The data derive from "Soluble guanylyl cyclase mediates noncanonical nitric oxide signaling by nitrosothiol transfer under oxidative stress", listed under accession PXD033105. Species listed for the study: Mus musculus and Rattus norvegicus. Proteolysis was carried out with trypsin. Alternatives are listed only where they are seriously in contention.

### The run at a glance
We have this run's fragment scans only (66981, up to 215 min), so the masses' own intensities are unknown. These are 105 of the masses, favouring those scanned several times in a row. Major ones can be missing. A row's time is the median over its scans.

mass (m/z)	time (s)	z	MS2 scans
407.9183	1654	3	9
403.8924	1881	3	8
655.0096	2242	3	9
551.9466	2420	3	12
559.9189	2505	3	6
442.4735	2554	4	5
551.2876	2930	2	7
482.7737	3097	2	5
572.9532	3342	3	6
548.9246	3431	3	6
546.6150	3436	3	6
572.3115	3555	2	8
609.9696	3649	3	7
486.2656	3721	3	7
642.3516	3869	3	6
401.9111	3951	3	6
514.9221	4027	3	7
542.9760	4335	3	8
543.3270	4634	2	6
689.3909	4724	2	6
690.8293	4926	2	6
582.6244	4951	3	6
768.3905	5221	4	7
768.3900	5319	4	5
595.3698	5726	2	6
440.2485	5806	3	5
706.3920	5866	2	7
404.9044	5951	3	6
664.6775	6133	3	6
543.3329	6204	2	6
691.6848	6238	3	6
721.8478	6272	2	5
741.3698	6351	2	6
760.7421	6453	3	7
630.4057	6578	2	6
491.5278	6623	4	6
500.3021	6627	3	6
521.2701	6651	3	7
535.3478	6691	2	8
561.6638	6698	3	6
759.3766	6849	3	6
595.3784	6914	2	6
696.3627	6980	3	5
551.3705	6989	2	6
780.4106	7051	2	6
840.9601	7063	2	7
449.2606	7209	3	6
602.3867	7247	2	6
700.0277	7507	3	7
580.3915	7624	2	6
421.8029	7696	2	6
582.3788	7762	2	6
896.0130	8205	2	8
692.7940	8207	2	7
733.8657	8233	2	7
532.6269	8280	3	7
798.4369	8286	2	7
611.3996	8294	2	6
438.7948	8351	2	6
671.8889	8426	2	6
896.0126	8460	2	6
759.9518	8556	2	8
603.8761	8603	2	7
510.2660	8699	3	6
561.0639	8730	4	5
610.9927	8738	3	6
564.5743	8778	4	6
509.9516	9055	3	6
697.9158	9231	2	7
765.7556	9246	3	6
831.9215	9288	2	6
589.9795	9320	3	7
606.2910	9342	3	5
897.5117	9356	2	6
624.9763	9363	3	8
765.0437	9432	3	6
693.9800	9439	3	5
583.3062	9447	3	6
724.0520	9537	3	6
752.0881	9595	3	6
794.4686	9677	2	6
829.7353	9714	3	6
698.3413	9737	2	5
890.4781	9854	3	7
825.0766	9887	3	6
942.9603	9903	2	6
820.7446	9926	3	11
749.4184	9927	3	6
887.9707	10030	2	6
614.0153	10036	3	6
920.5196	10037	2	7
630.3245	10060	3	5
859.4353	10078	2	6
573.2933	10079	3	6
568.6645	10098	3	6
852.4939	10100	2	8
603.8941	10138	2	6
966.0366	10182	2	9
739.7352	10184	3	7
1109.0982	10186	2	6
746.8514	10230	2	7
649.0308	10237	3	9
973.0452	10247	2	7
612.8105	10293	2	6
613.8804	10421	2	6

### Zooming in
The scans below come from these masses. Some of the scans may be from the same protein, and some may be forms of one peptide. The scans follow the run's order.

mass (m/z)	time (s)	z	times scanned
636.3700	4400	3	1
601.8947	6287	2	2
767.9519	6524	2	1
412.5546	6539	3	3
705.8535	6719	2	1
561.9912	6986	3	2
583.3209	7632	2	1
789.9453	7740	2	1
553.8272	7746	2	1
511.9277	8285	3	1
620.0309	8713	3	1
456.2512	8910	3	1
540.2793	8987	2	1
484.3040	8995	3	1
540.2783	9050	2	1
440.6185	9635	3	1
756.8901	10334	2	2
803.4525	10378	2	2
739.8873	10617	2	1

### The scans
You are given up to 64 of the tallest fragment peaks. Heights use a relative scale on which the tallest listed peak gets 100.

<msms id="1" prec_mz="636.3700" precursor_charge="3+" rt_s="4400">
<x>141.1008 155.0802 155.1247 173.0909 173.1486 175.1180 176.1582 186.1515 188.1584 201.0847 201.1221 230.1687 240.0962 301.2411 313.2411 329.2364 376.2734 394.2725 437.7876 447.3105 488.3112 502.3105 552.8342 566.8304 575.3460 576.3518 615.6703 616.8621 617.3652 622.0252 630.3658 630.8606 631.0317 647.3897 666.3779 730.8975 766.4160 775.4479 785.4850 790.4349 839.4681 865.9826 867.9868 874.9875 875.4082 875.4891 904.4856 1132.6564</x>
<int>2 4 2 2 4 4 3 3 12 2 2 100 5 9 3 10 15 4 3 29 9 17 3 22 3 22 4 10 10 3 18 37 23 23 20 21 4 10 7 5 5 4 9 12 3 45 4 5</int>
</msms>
Best match: [TMT6plex]-VK[TMT6plex]TSEEQAEAK[TMT6plex] (near certain)
Protein: Geranylgeranyl transferase type-2 subunit alpha (Rabggta, Q08602, Rattus norvegicus)
Ion assignments: internal AE-CO 173.0909; internal AE 201.0847; tag ion 230.1687; a1 301.2411; b1 329.2364; y1 376.2734; b3²⁺ 394.2725; b4²⁺ 437.7876; y2 447.3105; b5²⁺ 502.3105; b6²⁺ 566.8304; y3 576.3518; prec-H2O³⁺ 630.3658; b7²⁺ 630.8606; y4 647.3897; b8²⁺ 666.3779; b9²⁺ 730.8975; b10²⁺ 766.4160; y5 775.4479; y6 904.4856; b6 1132.6564

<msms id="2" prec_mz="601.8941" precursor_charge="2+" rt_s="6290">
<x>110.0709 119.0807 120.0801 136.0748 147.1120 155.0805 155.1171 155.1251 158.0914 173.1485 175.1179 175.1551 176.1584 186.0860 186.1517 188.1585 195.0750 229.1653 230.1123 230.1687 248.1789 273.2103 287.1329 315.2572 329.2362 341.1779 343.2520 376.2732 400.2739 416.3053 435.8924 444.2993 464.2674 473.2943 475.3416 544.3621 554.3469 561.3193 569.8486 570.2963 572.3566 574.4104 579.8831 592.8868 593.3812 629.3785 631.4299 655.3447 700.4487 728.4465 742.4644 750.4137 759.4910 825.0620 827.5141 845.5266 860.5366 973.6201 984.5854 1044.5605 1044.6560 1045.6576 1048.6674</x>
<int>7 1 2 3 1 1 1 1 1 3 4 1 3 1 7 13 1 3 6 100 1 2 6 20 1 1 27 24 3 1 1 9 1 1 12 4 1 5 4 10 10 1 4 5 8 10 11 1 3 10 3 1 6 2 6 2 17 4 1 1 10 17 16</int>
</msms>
Best match: [TMT6plex]-LTQGVVK[TMT6plex] (near certain)
Protein: NEDD8-activating enzyme E1 catalytic subunit (Uba3, Q99MI7, Rattus norvegicus)
Ion assignments: internal QG-CO 158.0914; internal QG 186.0860; internal TQ 230.1123; tag ion 230.1687; internal TQG 287.1329; a1 315.2572; b1 343.2520; y1 376.2732; a2 416.3053; b2 444.2993; y2 475.3416; a3 544.3621; b3-H2O 554.3469; b3 572.3566; y3 574.4104; prec-H2O²⁺ 592.8868; prec-NH3²⁺ 593.3812; b4 629.3785; y4 631.4299; a5 700.4487; b5 728.4465; y5-NH3 742.4644; y5 759.4910; b6 827.5141; y6 860.5366

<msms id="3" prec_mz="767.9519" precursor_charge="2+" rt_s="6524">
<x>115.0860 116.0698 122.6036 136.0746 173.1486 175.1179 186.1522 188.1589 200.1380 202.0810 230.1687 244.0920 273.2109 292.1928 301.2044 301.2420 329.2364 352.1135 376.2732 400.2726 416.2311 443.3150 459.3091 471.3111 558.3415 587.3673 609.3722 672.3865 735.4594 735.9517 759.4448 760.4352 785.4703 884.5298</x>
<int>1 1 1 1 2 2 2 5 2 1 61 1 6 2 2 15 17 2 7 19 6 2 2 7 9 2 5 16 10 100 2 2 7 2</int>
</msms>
Best match: [TMT6plex]-VAASNIVQM[Oxidation]K[TMT6plex] (near certain)
Protein: Proteasome subunit beta type-2 (Psmb2, P40307, Rattus norvegicus)
Ion assignments: tag ion 230.1687; a1 301.2420; b1 329.2364; y1 376.2732; b2 400.2726; a3 443.3150; y2-CH4SO 459.3091; b3 471.3111; b4 558.3415; y3-CH4SO 587.3673; b5 672.3865; prec-CH4SO²⁺ 735.9517; prec-NH3²⁺ 759.4448; b6 785.4703; b7 884.5298

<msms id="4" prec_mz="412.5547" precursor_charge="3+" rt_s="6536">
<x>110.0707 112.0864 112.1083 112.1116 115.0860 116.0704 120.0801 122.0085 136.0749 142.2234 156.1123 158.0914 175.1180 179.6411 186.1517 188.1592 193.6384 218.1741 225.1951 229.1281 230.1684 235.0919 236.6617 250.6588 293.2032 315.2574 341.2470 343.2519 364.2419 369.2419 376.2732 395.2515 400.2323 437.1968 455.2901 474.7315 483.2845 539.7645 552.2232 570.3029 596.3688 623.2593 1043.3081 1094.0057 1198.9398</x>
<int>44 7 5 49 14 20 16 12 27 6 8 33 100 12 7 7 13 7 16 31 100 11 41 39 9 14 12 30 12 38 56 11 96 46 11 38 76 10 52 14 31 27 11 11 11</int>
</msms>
Best match: [TMT6plex]-RNLADC[Methylthio]LR (near certain)
Protein: Proteasome subunit beta type-2 (Psmb2, P40307, Rattus norvegicus)
Ion assignments: immonium R-NH3 112.0864; y1-NH3 158.0914; y1 175.1180; b1²⁺ 193.6384; tag ion 230.1684; b2²⁺ 250.6588; b5²⁺ 400.2323; y3 437.1968; b6²⁺ 474.7315; b2-NH3 483.2845; y4 552.2232; b3-NH3 596.3688; y5 623.2593

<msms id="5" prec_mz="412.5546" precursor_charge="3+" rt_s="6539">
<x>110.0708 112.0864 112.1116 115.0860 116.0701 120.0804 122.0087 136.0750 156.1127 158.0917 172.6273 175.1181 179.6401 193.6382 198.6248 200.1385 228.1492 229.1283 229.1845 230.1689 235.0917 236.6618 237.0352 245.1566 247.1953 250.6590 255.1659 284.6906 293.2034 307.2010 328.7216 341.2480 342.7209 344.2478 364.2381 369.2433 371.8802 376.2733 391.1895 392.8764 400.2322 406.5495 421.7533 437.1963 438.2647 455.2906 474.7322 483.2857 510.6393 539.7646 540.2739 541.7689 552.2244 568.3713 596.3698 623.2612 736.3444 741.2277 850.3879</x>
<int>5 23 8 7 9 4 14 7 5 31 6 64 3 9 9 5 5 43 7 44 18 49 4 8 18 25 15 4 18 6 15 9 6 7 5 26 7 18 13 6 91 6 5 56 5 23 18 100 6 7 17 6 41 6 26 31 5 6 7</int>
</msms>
The same precursor as scan 4 and at about the same time. Shared peaks include scan 4's b1²⁺, b2²⁺, b5²⁺, b6²⁺, y1, y3, y4 and y5.
Best match: [TMT6plex]-RNLADC[Methylthio]LR (near certain)
Protein: Proteasome subunit beta type-2 (Psmb2, P40307, Rattus norvegicus)
Ion assignments: immonium R-NH3 112.0864; y1-NH3 158.0917; y1 175.1181; b1²⁺ 193.6382; tag ion 230.1689; b2²⁺ 250.6590; b3²⁺ 307.2010; b4²⁺ 342.7209; b5²⁺ 400.2322; prec-H2O³⁺ 406.5495; y3 437.1963; b6²⁺ 474.7322; b2-NH3 483.2857; y4 552.2244; b3-NH3 596.3698; y5 623.2612; y6 736.3444; y7 850.3879

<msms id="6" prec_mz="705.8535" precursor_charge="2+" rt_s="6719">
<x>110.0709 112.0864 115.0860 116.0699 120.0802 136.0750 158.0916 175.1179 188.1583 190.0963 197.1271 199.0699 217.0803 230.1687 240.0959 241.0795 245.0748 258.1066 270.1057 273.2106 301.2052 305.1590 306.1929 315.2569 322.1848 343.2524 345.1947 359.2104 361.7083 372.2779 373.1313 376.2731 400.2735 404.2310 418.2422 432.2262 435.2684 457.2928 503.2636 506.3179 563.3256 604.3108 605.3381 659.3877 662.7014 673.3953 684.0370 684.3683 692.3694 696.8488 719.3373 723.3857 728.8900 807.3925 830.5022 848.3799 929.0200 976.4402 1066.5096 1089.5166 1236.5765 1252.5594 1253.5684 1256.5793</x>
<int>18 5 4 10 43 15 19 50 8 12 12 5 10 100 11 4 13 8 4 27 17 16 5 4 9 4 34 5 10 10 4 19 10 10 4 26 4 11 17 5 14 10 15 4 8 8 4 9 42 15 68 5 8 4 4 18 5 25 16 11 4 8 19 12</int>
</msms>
Best match: [TMT6plex]-DSATDEQLFR (near certain)
Protein: Geranylgeranyl transferase type-2 subunit alpha (Rabggta, Q08602, Rattus norvegicus)
Ion assignments: immonium R-NH3 112.0864; immonium F 120.0802; y1-NH3 158.0916; y1 175.1179; internal TD-H2O 199.0699; internal TD 217.0803; tag ion 230.1687; internal EQ-H2O 240.0959; internal DE 245.0748; internal EQ 258.1066; y2-NH3 305.1590; y2 322.1848; b1 345.1947; internal DEQ 373.1313; a2 404.2310; y3-NH3 418.2422; b2 432.2262; y3 435.2684; b3 503.2636; y4 563.3256; b4 604.3108; y5 692.3694; prec-H2O²⁺ 696.8488; b5 719.3373; y6 807.3925; b6 848.3799; b7 976.4402; y9 1066.5096; b8 1089.5166; b9 1236.5765

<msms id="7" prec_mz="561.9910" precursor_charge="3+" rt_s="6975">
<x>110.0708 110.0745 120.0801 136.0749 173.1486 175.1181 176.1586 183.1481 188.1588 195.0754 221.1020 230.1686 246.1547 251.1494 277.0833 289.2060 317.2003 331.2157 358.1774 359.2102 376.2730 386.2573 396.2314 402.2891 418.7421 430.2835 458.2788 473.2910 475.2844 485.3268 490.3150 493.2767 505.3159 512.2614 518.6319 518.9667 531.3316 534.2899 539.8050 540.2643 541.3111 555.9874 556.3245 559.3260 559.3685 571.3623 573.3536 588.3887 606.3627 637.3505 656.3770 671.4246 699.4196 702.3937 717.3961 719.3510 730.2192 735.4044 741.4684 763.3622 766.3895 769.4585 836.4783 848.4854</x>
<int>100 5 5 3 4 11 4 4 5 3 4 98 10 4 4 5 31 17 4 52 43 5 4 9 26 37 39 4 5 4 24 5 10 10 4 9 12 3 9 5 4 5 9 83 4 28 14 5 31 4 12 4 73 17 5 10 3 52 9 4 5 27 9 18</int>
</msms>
Best match: [TMT6plex]-EVLQHLETEK[TMT6plex] (near certain)
Protein: Geranylgeranyl transferase type-2 subunit alpha (Rabggta, Q08602, Rattus norvegicus)
Ion assignments: immonium H 110.0708; tag ion 230.1686; internal HL 251.1494; a1 331.2157; b1 359.2102; y1 376.2730; b5²⁺ 418.7421; a2 430.2835; b2 458.2788; b6²⁺ 475.2844; y6²⁺ 493.2767; y2 505.3159; b7²⁺ 539.8050; prec-H2O³⁺ 555.9874; prec-H2O³⁺+i 556.3245; b3 571.3623; y3 606.3627; a4 671.4246; b4 699.4196; y4-H2O 717.3961; y4 735.4044; b5 836.4783; y5 848.4854
Apparently also in the isolation window: [TMT6plex]-SLEPLM[Oxidation]EM[Oxidation]NK[TMT6plex] [z=3] - y2 490.3150; b3 559.3260; y3 637.3505; b4 656.3770; y4 766.3895; b5 769.4585

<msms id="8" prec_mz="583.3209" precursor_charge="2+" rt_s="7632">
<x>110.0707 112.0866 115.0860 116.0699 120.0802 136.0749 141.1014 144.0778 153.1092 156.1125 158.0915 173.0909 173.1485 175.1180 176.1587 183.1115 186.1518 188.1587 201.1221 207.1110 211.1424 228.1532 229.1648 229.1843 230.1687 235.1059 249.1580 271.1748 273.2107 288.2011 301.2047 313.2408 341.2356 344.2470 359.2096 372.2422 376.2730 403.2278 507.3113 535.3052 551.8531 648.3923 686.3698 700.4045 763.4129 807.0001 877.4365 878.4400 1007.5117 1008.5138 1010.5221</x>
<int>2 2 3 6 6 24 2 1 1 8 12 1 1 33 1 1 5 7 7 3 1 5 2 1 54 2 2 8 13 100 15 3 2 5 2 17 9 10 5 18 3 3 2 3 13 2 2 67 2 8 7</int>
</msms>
Best match: [TMT6plex]-AAYLDDLR (near certain)
Protein: Geranylgeranyl transferase type-2 subunit alpha (Rabggta, Q08602, Rattus norvegicus)
Ion assignments: immonium R-NH3 112.0866; immonium Y 136.0749; y1-NH3 158.0915; y1 175.1180; internal AY-CO 207.1110; tag ion 230.1687; internal AY 235.1059; y2-NH3 271.1748; a1 273.2107; y2 288.2011; b1 301.2047; a2 344.2470; b2 372.2422; y3 403.2278; a3 507.3113; b3 535.3052; b4 648.3923; b5 763.4129; b6 878.4400

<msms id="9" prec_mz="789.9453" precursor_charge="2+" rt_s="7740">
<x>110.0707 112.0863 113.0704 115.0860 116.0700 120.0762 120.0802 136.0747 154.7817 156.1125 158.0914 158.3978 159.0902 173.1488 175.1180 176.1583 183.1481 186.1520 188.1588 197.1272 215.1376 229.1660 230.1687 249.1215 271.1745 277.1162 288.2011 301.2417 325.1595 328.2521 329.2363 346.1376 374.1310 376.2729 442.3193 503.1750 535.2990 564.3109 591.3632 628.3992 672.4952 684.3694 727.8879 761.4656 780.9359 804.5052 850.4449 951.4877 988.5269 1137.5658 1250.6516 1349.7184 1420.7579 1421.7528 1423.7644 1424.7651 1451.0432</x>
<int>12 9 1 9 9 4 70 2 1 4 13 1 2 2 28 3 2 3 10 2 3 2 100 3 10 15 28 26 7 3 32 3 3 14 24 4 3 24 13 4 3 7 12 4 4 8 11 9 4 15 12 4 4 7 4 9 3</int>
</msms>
Best match: [TMT6plex]-VIWTGSDSQK[TMT6plex] (near certain)
Protein: Geranylgeranyl transferase type-2 subunit alpha (Rabggta, Q08602, Rattus norvegicus)
Ion assignments: immonium W 159.0902; tag ion 230.1687; a1 301.2417; b1 329.2363; y1 376.2729; b2 442.3193; y3 591.3632; b3 628.3992; prec-H2O²⁺ 780.9359; y6 850.4449; y7 951.4877; b7 988.5269; y8 1137.5658; y9 1250.6516

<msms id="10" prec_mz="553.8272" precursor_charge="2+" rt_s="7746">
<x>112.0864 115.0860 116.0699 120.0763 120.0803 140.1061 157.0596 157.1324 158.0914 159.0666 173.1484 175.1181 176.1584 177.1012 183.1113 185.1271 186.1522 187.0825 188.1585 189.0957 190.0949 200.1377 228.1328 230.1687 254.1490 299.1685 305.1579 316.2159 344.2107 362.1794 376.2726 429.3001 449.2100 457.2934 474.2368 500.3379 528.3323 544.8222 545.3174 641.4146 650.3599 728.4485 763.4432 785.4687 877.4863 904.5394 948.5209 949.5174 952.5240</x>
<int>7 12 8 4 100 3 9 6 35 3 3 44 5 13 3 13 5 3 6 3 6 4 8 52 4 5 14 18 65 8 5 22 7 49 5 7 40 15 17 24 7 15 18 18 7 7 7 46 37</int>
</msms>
Best match: [TMT6plex]-NLALSGFR (near certain)
Protein: NEDD8-activating enzyme E1 catalytic subunit (Uba3, Q99MI7, Rattus norvegicus)
Ion assignments: immonium R-NH3 112.0864; immonium F 120.0803; internal LA-CO 157.1324; y1-NH3 158.0914; y1 175.1181; internal LA 185.1271; tag ion 230.1687; y2-NH3 305.1579; a1 316.2159; b1 344.2107; y3-NH3 362.1794; a2 429.3001; y4-NH3 449.2100; b2 457.2934; a3 500.3379; b3 528.3323; prec-H2O²⁺ 544.8222; prec-NH3²⁺ 545.3174; b4 641.4146; y6 650.3599; b5 728.4485; y7 763.4432; b6 785.4687

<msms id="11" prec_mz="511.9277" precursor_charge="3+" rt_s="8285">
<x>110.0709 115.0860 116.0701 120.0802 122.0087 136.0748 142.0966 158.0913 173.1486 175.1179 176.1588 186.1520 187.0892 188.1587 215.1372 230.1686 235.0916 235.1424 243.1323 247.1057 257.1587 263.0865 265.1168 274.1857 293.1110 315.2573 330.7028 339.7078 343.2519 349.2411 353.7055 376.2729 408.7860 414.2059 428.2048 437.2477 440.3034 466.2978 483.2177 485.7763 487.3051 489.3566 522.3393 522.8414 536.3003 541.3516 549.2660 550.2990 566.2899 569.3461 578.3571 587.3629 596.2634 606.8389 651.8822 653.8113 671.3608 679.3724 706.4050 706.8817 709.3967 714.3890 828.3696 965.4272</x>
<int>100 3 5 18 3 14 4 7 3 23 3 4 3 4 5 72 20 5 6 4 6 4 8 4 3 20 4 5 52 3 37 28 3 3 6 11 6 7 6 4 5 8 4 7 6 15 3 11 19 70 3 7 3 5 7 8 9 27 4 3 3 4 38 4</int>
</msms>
Best match: [TMT6plex]-LPEHC[Methylthio]IEYVR (near certain)
Protein: NEDD8-activating enzyme E1 catalytic subunit (Uba3, Q99MI7, Rattus norvegicus)
Ion assignments: immonium H 110.0709; immonium Y 136.0748; y1-NH3 158.0913; y1 175.1179; internal IE-CO 215.1372; tag ion 230.1686; internal C[Methylthio]I-CO 235.0916; internal IE 243.1323; y2-NH3 257.1587; internal C[Methylthio]I 263.0865; internal EY-CO 265.1168; y2 274.1857; internal EY 293.1110; a1 315.2573; b1 343.2519; b4²⁺ 353.7055; b5²⁺ 428.2048; y3 437.2477; b2 440.3034; y7²⁺ 483.2177; a3 541.3516; b7²⁺ 549.2660; y4 566.2899; b3 569.3461; y9²⁺ 596.2634; y5 679.3724; b4 706.4050; y6 828.3696; y7 965.4272

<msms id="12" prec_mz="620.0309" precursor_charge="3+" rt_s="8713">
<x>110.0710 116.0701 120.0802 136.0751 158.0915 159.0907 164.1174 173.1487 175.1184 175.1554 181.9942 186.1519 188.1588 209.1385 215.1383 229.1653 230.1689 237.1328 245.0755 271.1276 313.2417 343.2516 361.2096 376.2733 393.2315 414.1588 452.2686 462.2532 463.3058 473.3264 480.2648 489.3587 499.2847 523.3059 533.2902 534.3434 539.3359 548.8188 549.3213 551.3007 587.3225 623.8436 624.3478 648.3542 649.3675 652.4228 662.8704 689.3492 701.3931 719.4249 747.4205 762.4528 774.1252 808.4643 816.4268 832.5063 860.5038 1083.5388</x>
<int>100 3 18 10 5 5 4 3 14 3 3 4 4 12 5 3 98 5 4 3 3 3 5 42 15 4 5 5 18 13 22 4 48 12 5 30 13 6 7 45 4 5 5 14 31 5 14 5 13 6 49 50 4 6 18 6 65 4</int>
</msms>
Best match: [TMT6plex]-YSAPVIHVLDASK[TMT6plex] (near certain)
Protein: Methionine synthase (Mtr, Q9Z2Q4, Rattus norvegicus)
Ion assignments: immonium H 110.0710; immonium Y 136.0751; internal HV-CO 209.1385; tag ion 230.1689; internal HV 237.1328; y1 376.2733; b1 393.2315; a2 452.2686; b2-H2O 462.2532; y2 463.3058; b2 480.2648; b7²⁺ 499.2847; a3 523.3059; b3-H2O 533.2902; y3 534.3434; b8²⁺ 548.8188; b8²⁺+i 549.3213; b3 551.3007; b4 648.3542; y4 649.3675; b10²⁺ 662.8704; a5 719.4249; b5 747.4205; y5 762.4528; a6 832.5063; b6 860.5038

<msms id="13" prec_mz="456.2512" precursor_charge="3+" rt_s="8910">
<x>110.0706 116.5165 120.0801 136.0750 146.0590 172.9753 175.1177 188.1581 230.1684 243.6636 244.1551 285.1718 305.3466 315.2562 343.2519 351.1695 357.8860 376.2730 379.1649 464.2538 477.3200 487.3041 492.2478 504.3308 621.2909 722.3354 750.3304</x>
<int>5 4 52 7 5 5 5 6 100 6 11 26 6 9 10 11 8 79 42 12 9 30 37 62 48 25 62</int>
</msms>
Best match: [TMT6plex]-C[Methylthio]LEELQK[TMT6plex] (near certain)
Protein: Proteasome subunit beta type-2 (Psmb2, P40307, Rattus norvegicus)
Ion assignments: tag ion 230.1684; y2-NH3²⁺ 244.1551; a1 351.1695; y1 376.2730; b1 379.1649; a2 464.2538; y2-NH3 487.3041; b2 492.2478; y2 504.3308; b3 621.2909; a4 722.3354; b4 750.3304

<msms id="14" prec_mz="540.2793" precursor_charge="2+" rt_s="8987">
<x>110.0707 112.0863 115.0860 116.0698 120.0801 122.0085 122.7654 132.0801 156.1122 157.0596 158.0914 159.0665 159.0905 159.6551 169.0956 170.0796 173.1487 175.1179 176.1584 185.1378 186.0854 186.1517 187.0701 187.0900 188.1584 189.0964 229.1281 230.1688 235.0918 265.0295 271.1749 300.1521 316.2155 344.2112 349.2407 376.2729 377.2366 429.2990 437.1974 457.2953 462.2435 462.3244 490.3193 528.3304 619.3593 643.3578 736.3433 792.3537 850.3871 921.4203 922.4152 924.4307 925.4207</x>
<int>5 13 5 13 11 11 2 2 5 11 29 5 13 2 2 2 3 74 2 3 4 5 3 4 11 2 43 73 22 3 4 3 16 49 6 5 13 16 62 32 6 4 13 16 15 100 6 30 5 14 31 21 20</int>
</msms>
Against scan 5, the neutral mass is about 156.10 Da lighter. Recurring here: that scan's y1, y3 and y6.
Best match: [TMT6plex]-NLADC[Methylthio]LR (very likely)
Protein: Proteasome subunit beta type-2 (Psmb2, P40307, Rattus norvegicus)
Ion assignments: immonium R-NH3 112.0863; y1-NH3 158.0914; y1 175.1179; internal AD 187.0701; tag ion 230.1688; internal DC[Methylthio] 265.0295; y2-NH3 271.1749; internal LAD 300.1521; a1 316.2155; b1 344.2112; a2 429.2990; y3 437.1974; b2 457.2953; b3 528.3304; b4 643.3578; y6 736.3433; b5 792.3537

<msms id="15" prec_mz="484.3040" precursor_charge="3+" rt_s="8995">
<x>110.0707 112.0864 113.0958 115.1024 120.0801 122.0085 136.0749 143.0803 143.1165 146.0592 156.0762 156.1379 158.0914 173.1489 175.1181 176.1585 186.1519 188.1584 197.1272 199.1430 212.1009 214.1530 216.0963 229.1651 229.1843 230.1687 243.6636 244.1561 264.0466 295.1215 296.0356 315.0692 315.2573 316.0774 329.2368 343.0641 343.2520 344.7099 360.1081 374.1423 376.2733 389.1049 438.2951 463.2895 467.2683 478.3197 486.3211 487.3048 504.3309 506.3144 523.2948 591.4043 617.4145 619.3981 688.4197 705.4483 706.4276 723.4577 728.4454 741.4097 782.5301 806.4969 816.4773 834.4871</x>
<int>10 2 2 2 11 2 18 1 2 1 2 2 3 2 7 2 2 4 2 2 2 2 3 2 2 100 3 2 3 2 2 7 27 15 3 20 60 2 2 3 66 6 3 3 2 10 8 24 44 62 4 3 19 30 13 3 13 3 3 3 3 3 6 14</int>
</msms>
Best match: [TMT6plex]-LYISQLQK[TMT6plex] (near certain)
Protein: Breast cancer metastasis-suppressor 1-like protein (Brms1l, Q3U1T3, Mus musculus)
Ion assignments: immonium Y 136.0749; internal SQ 216.0963; tag ion 230.1687; y2-NH3²⁺ 244.1561; a1 315.2573; b1 343.2520; y1 376.2733; a2 478.3197; y2-H2O 486.3211; y2-NH3 487.3048; y2 504.3309; b2 506.3144; a3 591.4043; y3 617.4145; b3 619.3981; b4-H2O 688.4197; b4 706.4276; y4-NH3 728.4454; a5 806.4969; b5-H2O 816.4773; b5 834.4871

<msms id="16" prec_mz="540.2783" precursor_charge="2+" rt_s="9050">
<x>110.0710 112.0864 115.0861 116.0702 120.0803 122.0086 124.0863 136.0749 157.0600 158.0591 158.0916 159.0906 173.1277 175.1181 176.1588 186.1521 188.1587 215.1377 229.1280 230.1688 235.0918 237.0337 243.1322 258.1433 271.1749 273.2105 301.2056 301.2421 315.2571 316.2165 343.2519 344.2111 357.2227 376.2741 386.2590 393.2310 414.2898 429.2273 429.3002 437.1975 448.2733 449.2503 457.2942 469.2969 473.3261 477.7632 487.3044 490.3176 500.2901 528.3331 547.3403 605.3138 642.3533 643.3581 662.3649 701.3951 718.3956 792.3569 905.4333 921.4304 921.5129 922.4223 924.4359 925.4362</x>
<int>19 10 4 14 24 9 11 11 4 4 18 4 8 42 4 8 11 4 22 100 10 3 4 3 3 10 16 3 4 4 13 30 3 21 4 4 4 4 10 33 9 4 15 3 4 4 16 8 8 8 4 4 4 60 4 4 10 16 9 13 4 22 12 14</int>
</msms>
The same precursor as scan 14. The peaks in common include that scan's b1, b2, b3, b4, b5, y1 and y3.
Best match: [TMT6plex]-NLADC[Methylthio]LR (very likely)
Protein: Proteasome subunit beta type-2 (Psmb2, P40307, Rattus norvegicus)
Ion assignments: immonium R-NH3 112.0864; y1-NH3 158.0916; y1 175.1181; tag ion 230.1688; y2-NH3 271.1749; a1 316.2165; b1 344.2111; a2 429.3002; y3 437.1975; b2 457.2942; b3 528.3331; b4 643.3581; b5 792.3569; b6 905.4333

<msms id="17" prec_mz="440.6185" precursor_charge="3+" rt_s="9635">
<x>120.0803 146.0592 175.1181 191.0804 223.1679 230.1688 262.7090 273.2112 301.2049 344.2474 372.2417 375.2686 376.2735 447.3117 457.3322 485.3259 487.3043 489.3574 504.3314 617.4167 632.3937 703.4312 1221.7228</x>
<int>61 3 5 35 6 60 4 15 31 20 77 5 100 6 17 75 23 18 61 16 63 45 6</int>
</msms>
Best match: [TMT6plex]-AALFALQK[TMT6plex] (near certain)
Protein: Methionine synthase (Mtr, Q9Z2Q4, Rattus norvegicus)
Ion assignments: immonium F 120.0803; tag ion 230.1688; a1 273.2112; b1 301.2049; a2 344.2474; b2 372.2417; y1 376.2735; a3 457.3322; b3 485.3259; y2-NH3 487.3043; y2 504.3314; y3 617.4167; b4 632.3937; b5 703.4312

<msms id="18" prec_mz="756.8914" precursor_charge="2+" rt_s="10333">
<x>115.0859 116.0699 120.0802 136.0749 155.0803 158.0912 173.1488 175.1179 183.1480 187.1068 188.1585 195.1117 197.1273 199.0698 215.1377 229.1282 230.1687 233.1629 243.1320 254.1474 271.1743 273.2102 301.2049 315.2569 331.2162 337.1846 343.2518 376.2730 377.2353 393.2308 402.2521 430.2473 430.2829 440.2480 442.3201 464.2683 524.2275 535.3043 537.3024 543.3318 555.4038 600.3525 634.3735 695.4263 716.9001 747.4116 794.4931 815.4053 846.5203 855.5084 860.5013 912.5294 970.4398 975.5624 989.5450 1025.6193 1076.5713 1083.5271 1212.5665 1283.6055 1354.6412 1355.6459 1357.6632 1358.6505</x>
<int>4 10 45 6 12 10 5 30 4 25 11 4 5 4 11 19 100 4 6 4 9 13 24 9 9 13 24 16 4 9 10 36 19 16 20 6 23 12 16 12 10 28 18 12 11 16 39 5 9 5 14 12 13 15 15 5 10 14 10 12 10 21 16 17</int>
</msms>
Best match: [TMT6plex]-AELGFLESC[Methylthio]LR (near certain)
Protein: Geranylgeranyl transferase type-2 subunit alpha (Rabggta, Q08602, Rattus norvegicus)
Ion assignments: immonium F 120.0802; y1-NH3 158.0912; y1 175.1179; tag ion 230.1687; y2-NH3 271.1743; a1 273.2102; b1 301.2049; a2 402.2521; b2 430.2473; y4 524.2275; b3 543.3318; b4 600.3525; b5 747.4116; b6 860.5013; y8 970.4398; b7 989.5450; b8 1076.5713; y9 1083.5271; y10 1212.5665

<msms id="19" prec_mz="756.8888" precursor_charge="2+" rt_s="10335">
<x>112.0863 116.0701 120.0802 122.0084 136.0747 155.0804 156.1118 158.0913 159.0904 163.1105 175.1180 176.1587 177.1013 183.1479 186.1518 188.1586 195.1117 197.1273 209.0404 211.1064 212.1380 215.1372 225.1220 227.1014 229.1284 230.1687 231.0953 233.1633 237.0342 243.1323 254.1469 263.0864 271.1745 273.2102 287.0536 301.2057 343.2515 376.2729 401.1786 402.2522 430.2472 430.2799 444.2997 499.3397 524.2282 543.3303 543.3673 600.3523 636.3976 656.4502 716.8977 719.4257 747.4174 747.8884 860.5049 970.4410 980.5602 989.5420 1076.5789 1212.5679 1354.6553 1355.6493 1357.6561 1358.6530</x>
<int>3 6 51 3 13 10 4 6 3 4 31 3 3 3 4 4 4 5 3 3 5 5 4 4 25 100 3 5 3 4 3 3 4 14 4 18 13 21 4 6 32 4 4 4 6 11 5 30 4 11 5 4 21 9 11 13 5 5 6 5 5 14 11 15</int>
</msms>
The same precursor as scan 18 and at about the same time. The peaks in common include scan 18's b5, b6, b7, b8, y1, y4, y8 and y10.
Best match: [TMT6plex]-AELGFLESC[Methylthio]LR (near certain)
Protein: Geranylgeranyl transferase type-2 subunit alpha (Rabggta, Q08602, Rattus norvegicus)
Ion assignments: immonium R-NH3 112.0863; immonium F 120.0802; y1-NH3 158.0913; y1 175.1180; internal SC[Methylthio]-CO 209.0404; internal EL-CO 215.1372; internal EL-H2O 225.1220; tag ion 230.1687; internal SC[Methylthio] 237.0342; internal EL 243.1323; internal C[Methylthio]L 263.0864; y2-NH3 271.1745; a1 273.2102; b1 301.2057; a2 402.2522; b2 430.2472; y4 524.2282; b3 543.3303; b4 600.3523; a5 719.4257; b5 747.4174; prec-H2O²⁺ 747.8884; b6 860.5049; y8 970.4410; b7 989.5420; b8 1076.5789; y10 1212.5679

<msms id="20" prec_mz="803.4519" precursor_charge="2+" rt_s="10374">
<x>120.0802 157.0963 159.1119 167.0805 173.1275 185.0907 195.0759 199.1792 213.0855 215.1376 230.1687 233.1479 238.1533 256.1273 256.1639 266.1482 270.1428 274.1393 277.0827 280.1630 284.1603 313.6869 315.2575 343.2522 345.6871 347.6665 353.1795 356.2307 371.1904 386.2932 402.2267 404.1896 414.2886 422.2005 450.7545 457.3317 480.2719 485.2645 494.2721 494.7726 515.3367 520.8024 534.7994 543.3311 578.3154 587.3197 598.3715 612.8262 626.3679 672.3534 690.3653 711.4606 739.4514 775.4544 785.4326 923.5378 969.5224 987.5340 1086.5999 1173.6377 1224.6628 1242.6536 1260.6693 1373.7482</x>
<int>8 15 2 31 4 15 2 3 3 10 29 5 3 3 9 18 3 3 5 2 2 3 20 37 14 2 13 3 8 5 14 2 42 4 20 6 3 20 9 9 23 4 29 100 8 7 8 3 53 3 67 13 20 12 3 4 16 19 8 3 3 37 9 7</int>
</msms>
Best match: [TMT6plex]-LAEM[Oxidation]LPSVSSILT (near certain)
Protein: Geranylgeranyl transferase type-2 subunit alpha (Rabggta, Q08602, Rattus norvegicus)
Ion assignments: internal PS-CO 157.0963; internal PS-H2O 167.0805; internal PS 185.0907; y2-H2O 215.1376; tag ion 230.1687; y2 233.1479; internal SVS-H2O 256.1273; internal PSV-H2O 266.1482; internal SVS 274.1393; internal EM[Oxidation] 277.0827; internal PSV 284.1603; a1 315.2575; b1 343.2522; internal PSVS 371.1904; a2 386.2932; b2 414.2886; a3 515.3367; b3 543.3311; b4-CH4SO 626.3679; b4-H2O 672.3534; b4 690.3653; b5-CH4SO 739.4514; b5-H2O 785.4326; b7-CH4SO 923.5378; b7-H2O 969.5224; b7 987.5340; b8 1086.5999; b9 1173.6377; b10-H2O 1242.6536; b10 1260.6693; b11 1373.7482

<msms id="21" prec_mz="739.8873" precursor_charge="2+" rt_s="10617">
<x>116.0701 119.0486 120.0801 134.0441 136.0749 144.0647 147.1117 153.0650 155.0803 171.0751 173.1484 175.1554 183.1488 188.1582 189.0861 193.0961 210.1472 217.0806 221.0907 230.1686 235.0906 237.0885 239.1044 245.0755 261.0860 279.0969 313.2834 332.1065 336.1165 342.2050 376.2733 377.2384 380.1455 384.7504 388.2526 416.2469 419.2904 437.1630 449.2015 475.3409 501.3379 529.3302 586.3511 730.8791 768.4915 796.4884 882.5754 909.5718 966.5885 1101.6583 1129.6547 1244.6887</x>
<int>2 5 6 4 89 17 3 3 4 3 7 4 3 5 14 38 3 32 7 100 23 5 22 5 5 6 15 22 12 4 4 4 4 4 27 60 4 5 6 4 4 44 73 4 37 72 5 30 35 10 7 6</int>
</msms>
Best match: [TMT6plex]-WLGPILGYDTD (near certain)
Protein: Methionine synthase (Mtr, Q9Z2Q4, Rattus norvegicus)
Ion assignments: y1 134.0441; immonium Y 136.0749; internal GP 155.0803; internal GY-CO 193.0961; y2-H2O 217.0806; internal GY 221.0907; tag ion 230.1686; y2 235.0906; internal YD 279.0969; y3-H2O 332.1065; internal GYD 336.1165; internal YDT 380.1455; a1 388.2526; b1 416.2469; internal GYDT 437.1630; internal LGYD 449.2015; a2 501.3379; b2 529.3302; b3 586.3511; prec-H2O²⁺ 730.8791; a5 768.4915; b5 796.4884; b6 909.5718; b7 966.5885; a8 1101.6583; b8 1129.6547; b9 1244.6887

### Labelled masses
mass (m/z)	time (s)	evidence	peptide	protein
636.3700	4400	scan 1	[TMT6plex]-VK[TMT6plex]TSEEQAEAK[TMT6plex]	Rabggta
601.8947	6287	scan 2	[TMT6plex]-LTQGVVK[TMT6plex]	Uba3
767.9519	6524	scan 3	[TMT6plex]-VAASNIVQM[Oxidation]K[TMT6plex]	Psmb2
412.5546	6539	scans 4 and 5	[TMT6plex]-RNLADC[Methylthio]LR	Psmb2
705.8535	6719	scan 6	[TMT6plex]-DSATDEQLFR	Rabggta
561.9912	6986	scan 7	[TMT6plex]-EVLQHLETEK[TMT6plex]	Rabggta
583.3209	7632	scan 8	[TMT6plex]-AAYLDDLR	Rabggta
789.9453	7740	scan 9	[TMT6plex]-VIWTGSDSQK[TMT6plex]	Rabggta
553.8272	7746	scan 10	[TMT6plex]-NLALSGFR	Uba3
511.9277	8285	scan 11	[TMT6plex]-LPEHC[Methylthio]IEYVR	Uba3
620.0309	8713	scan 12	[TMT6plex]-YSAPVIHVLDASK[TMT6plex]	Mtr
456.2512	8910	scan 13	[TMT6plex]-C[Methylthio]LEELQK[TMT6plex]	Psmb2
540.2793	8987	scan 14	[TMT6plex]-NLADC[Methylthio]LR	Psmb2
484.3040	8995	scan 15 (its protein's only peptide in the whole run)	[TMT6plex]-LYISQLQK[TMT6plex]	Brms1l (rests on one peptide)
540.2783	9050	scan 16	[TMT6plex]-NLADC[Methylthio]LR	Psmb2
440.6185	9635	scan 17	[TMT6plex]-AALFALQK[TMT6plex]	Mtr
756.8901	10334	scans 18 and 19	[TMT6plex]-AELGFLESC[Methylthio]LR	Rabggta
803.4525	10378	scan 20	[TMT6plex]-LAEM[Oxidation]LPSVSSILT	Rabggta
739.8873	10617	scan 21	[TMT6plex]-WLGPILGYDTD	Mtr

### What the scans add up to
- Scans 1, 6, 7, 8, 9, 18, 19 and 20: 7 peptides of Geranylgeranyl transferase type-2 subunit alpha (Rabggta, Q08602, Rattus norvegicus). These scans cover residues 7-17, 71-80, 91-101, 320-329, 344-353, 419-426 and 555-567 of its 567 residues.
- Scans 2, 10 and 11: 3 peptides of NEDD8-activating enzyme E1 catalytic subunit (Uba3, Q99MI7, Rattus norvegicus). These scans cover residues 87-94, 245-254 and 301-307 of its 462 residues.
- Scans 3, 4, 5, 13, 14 and 16: 4 peptides of Proteasome subunit beta type-2 (Psmb2, P40307, Rattus norvegicus). These scans cover residues 20-29, 86-93 and 163-169 of its 201 residues.
- Scans 12, 17 and 21: 3 peptides of Methionine synthase (Mtr, Q9Z2Q4, Rattus norvegicus). These scans cover residues 191-198, 864-876 and 1243-1253 of its 1253 residues.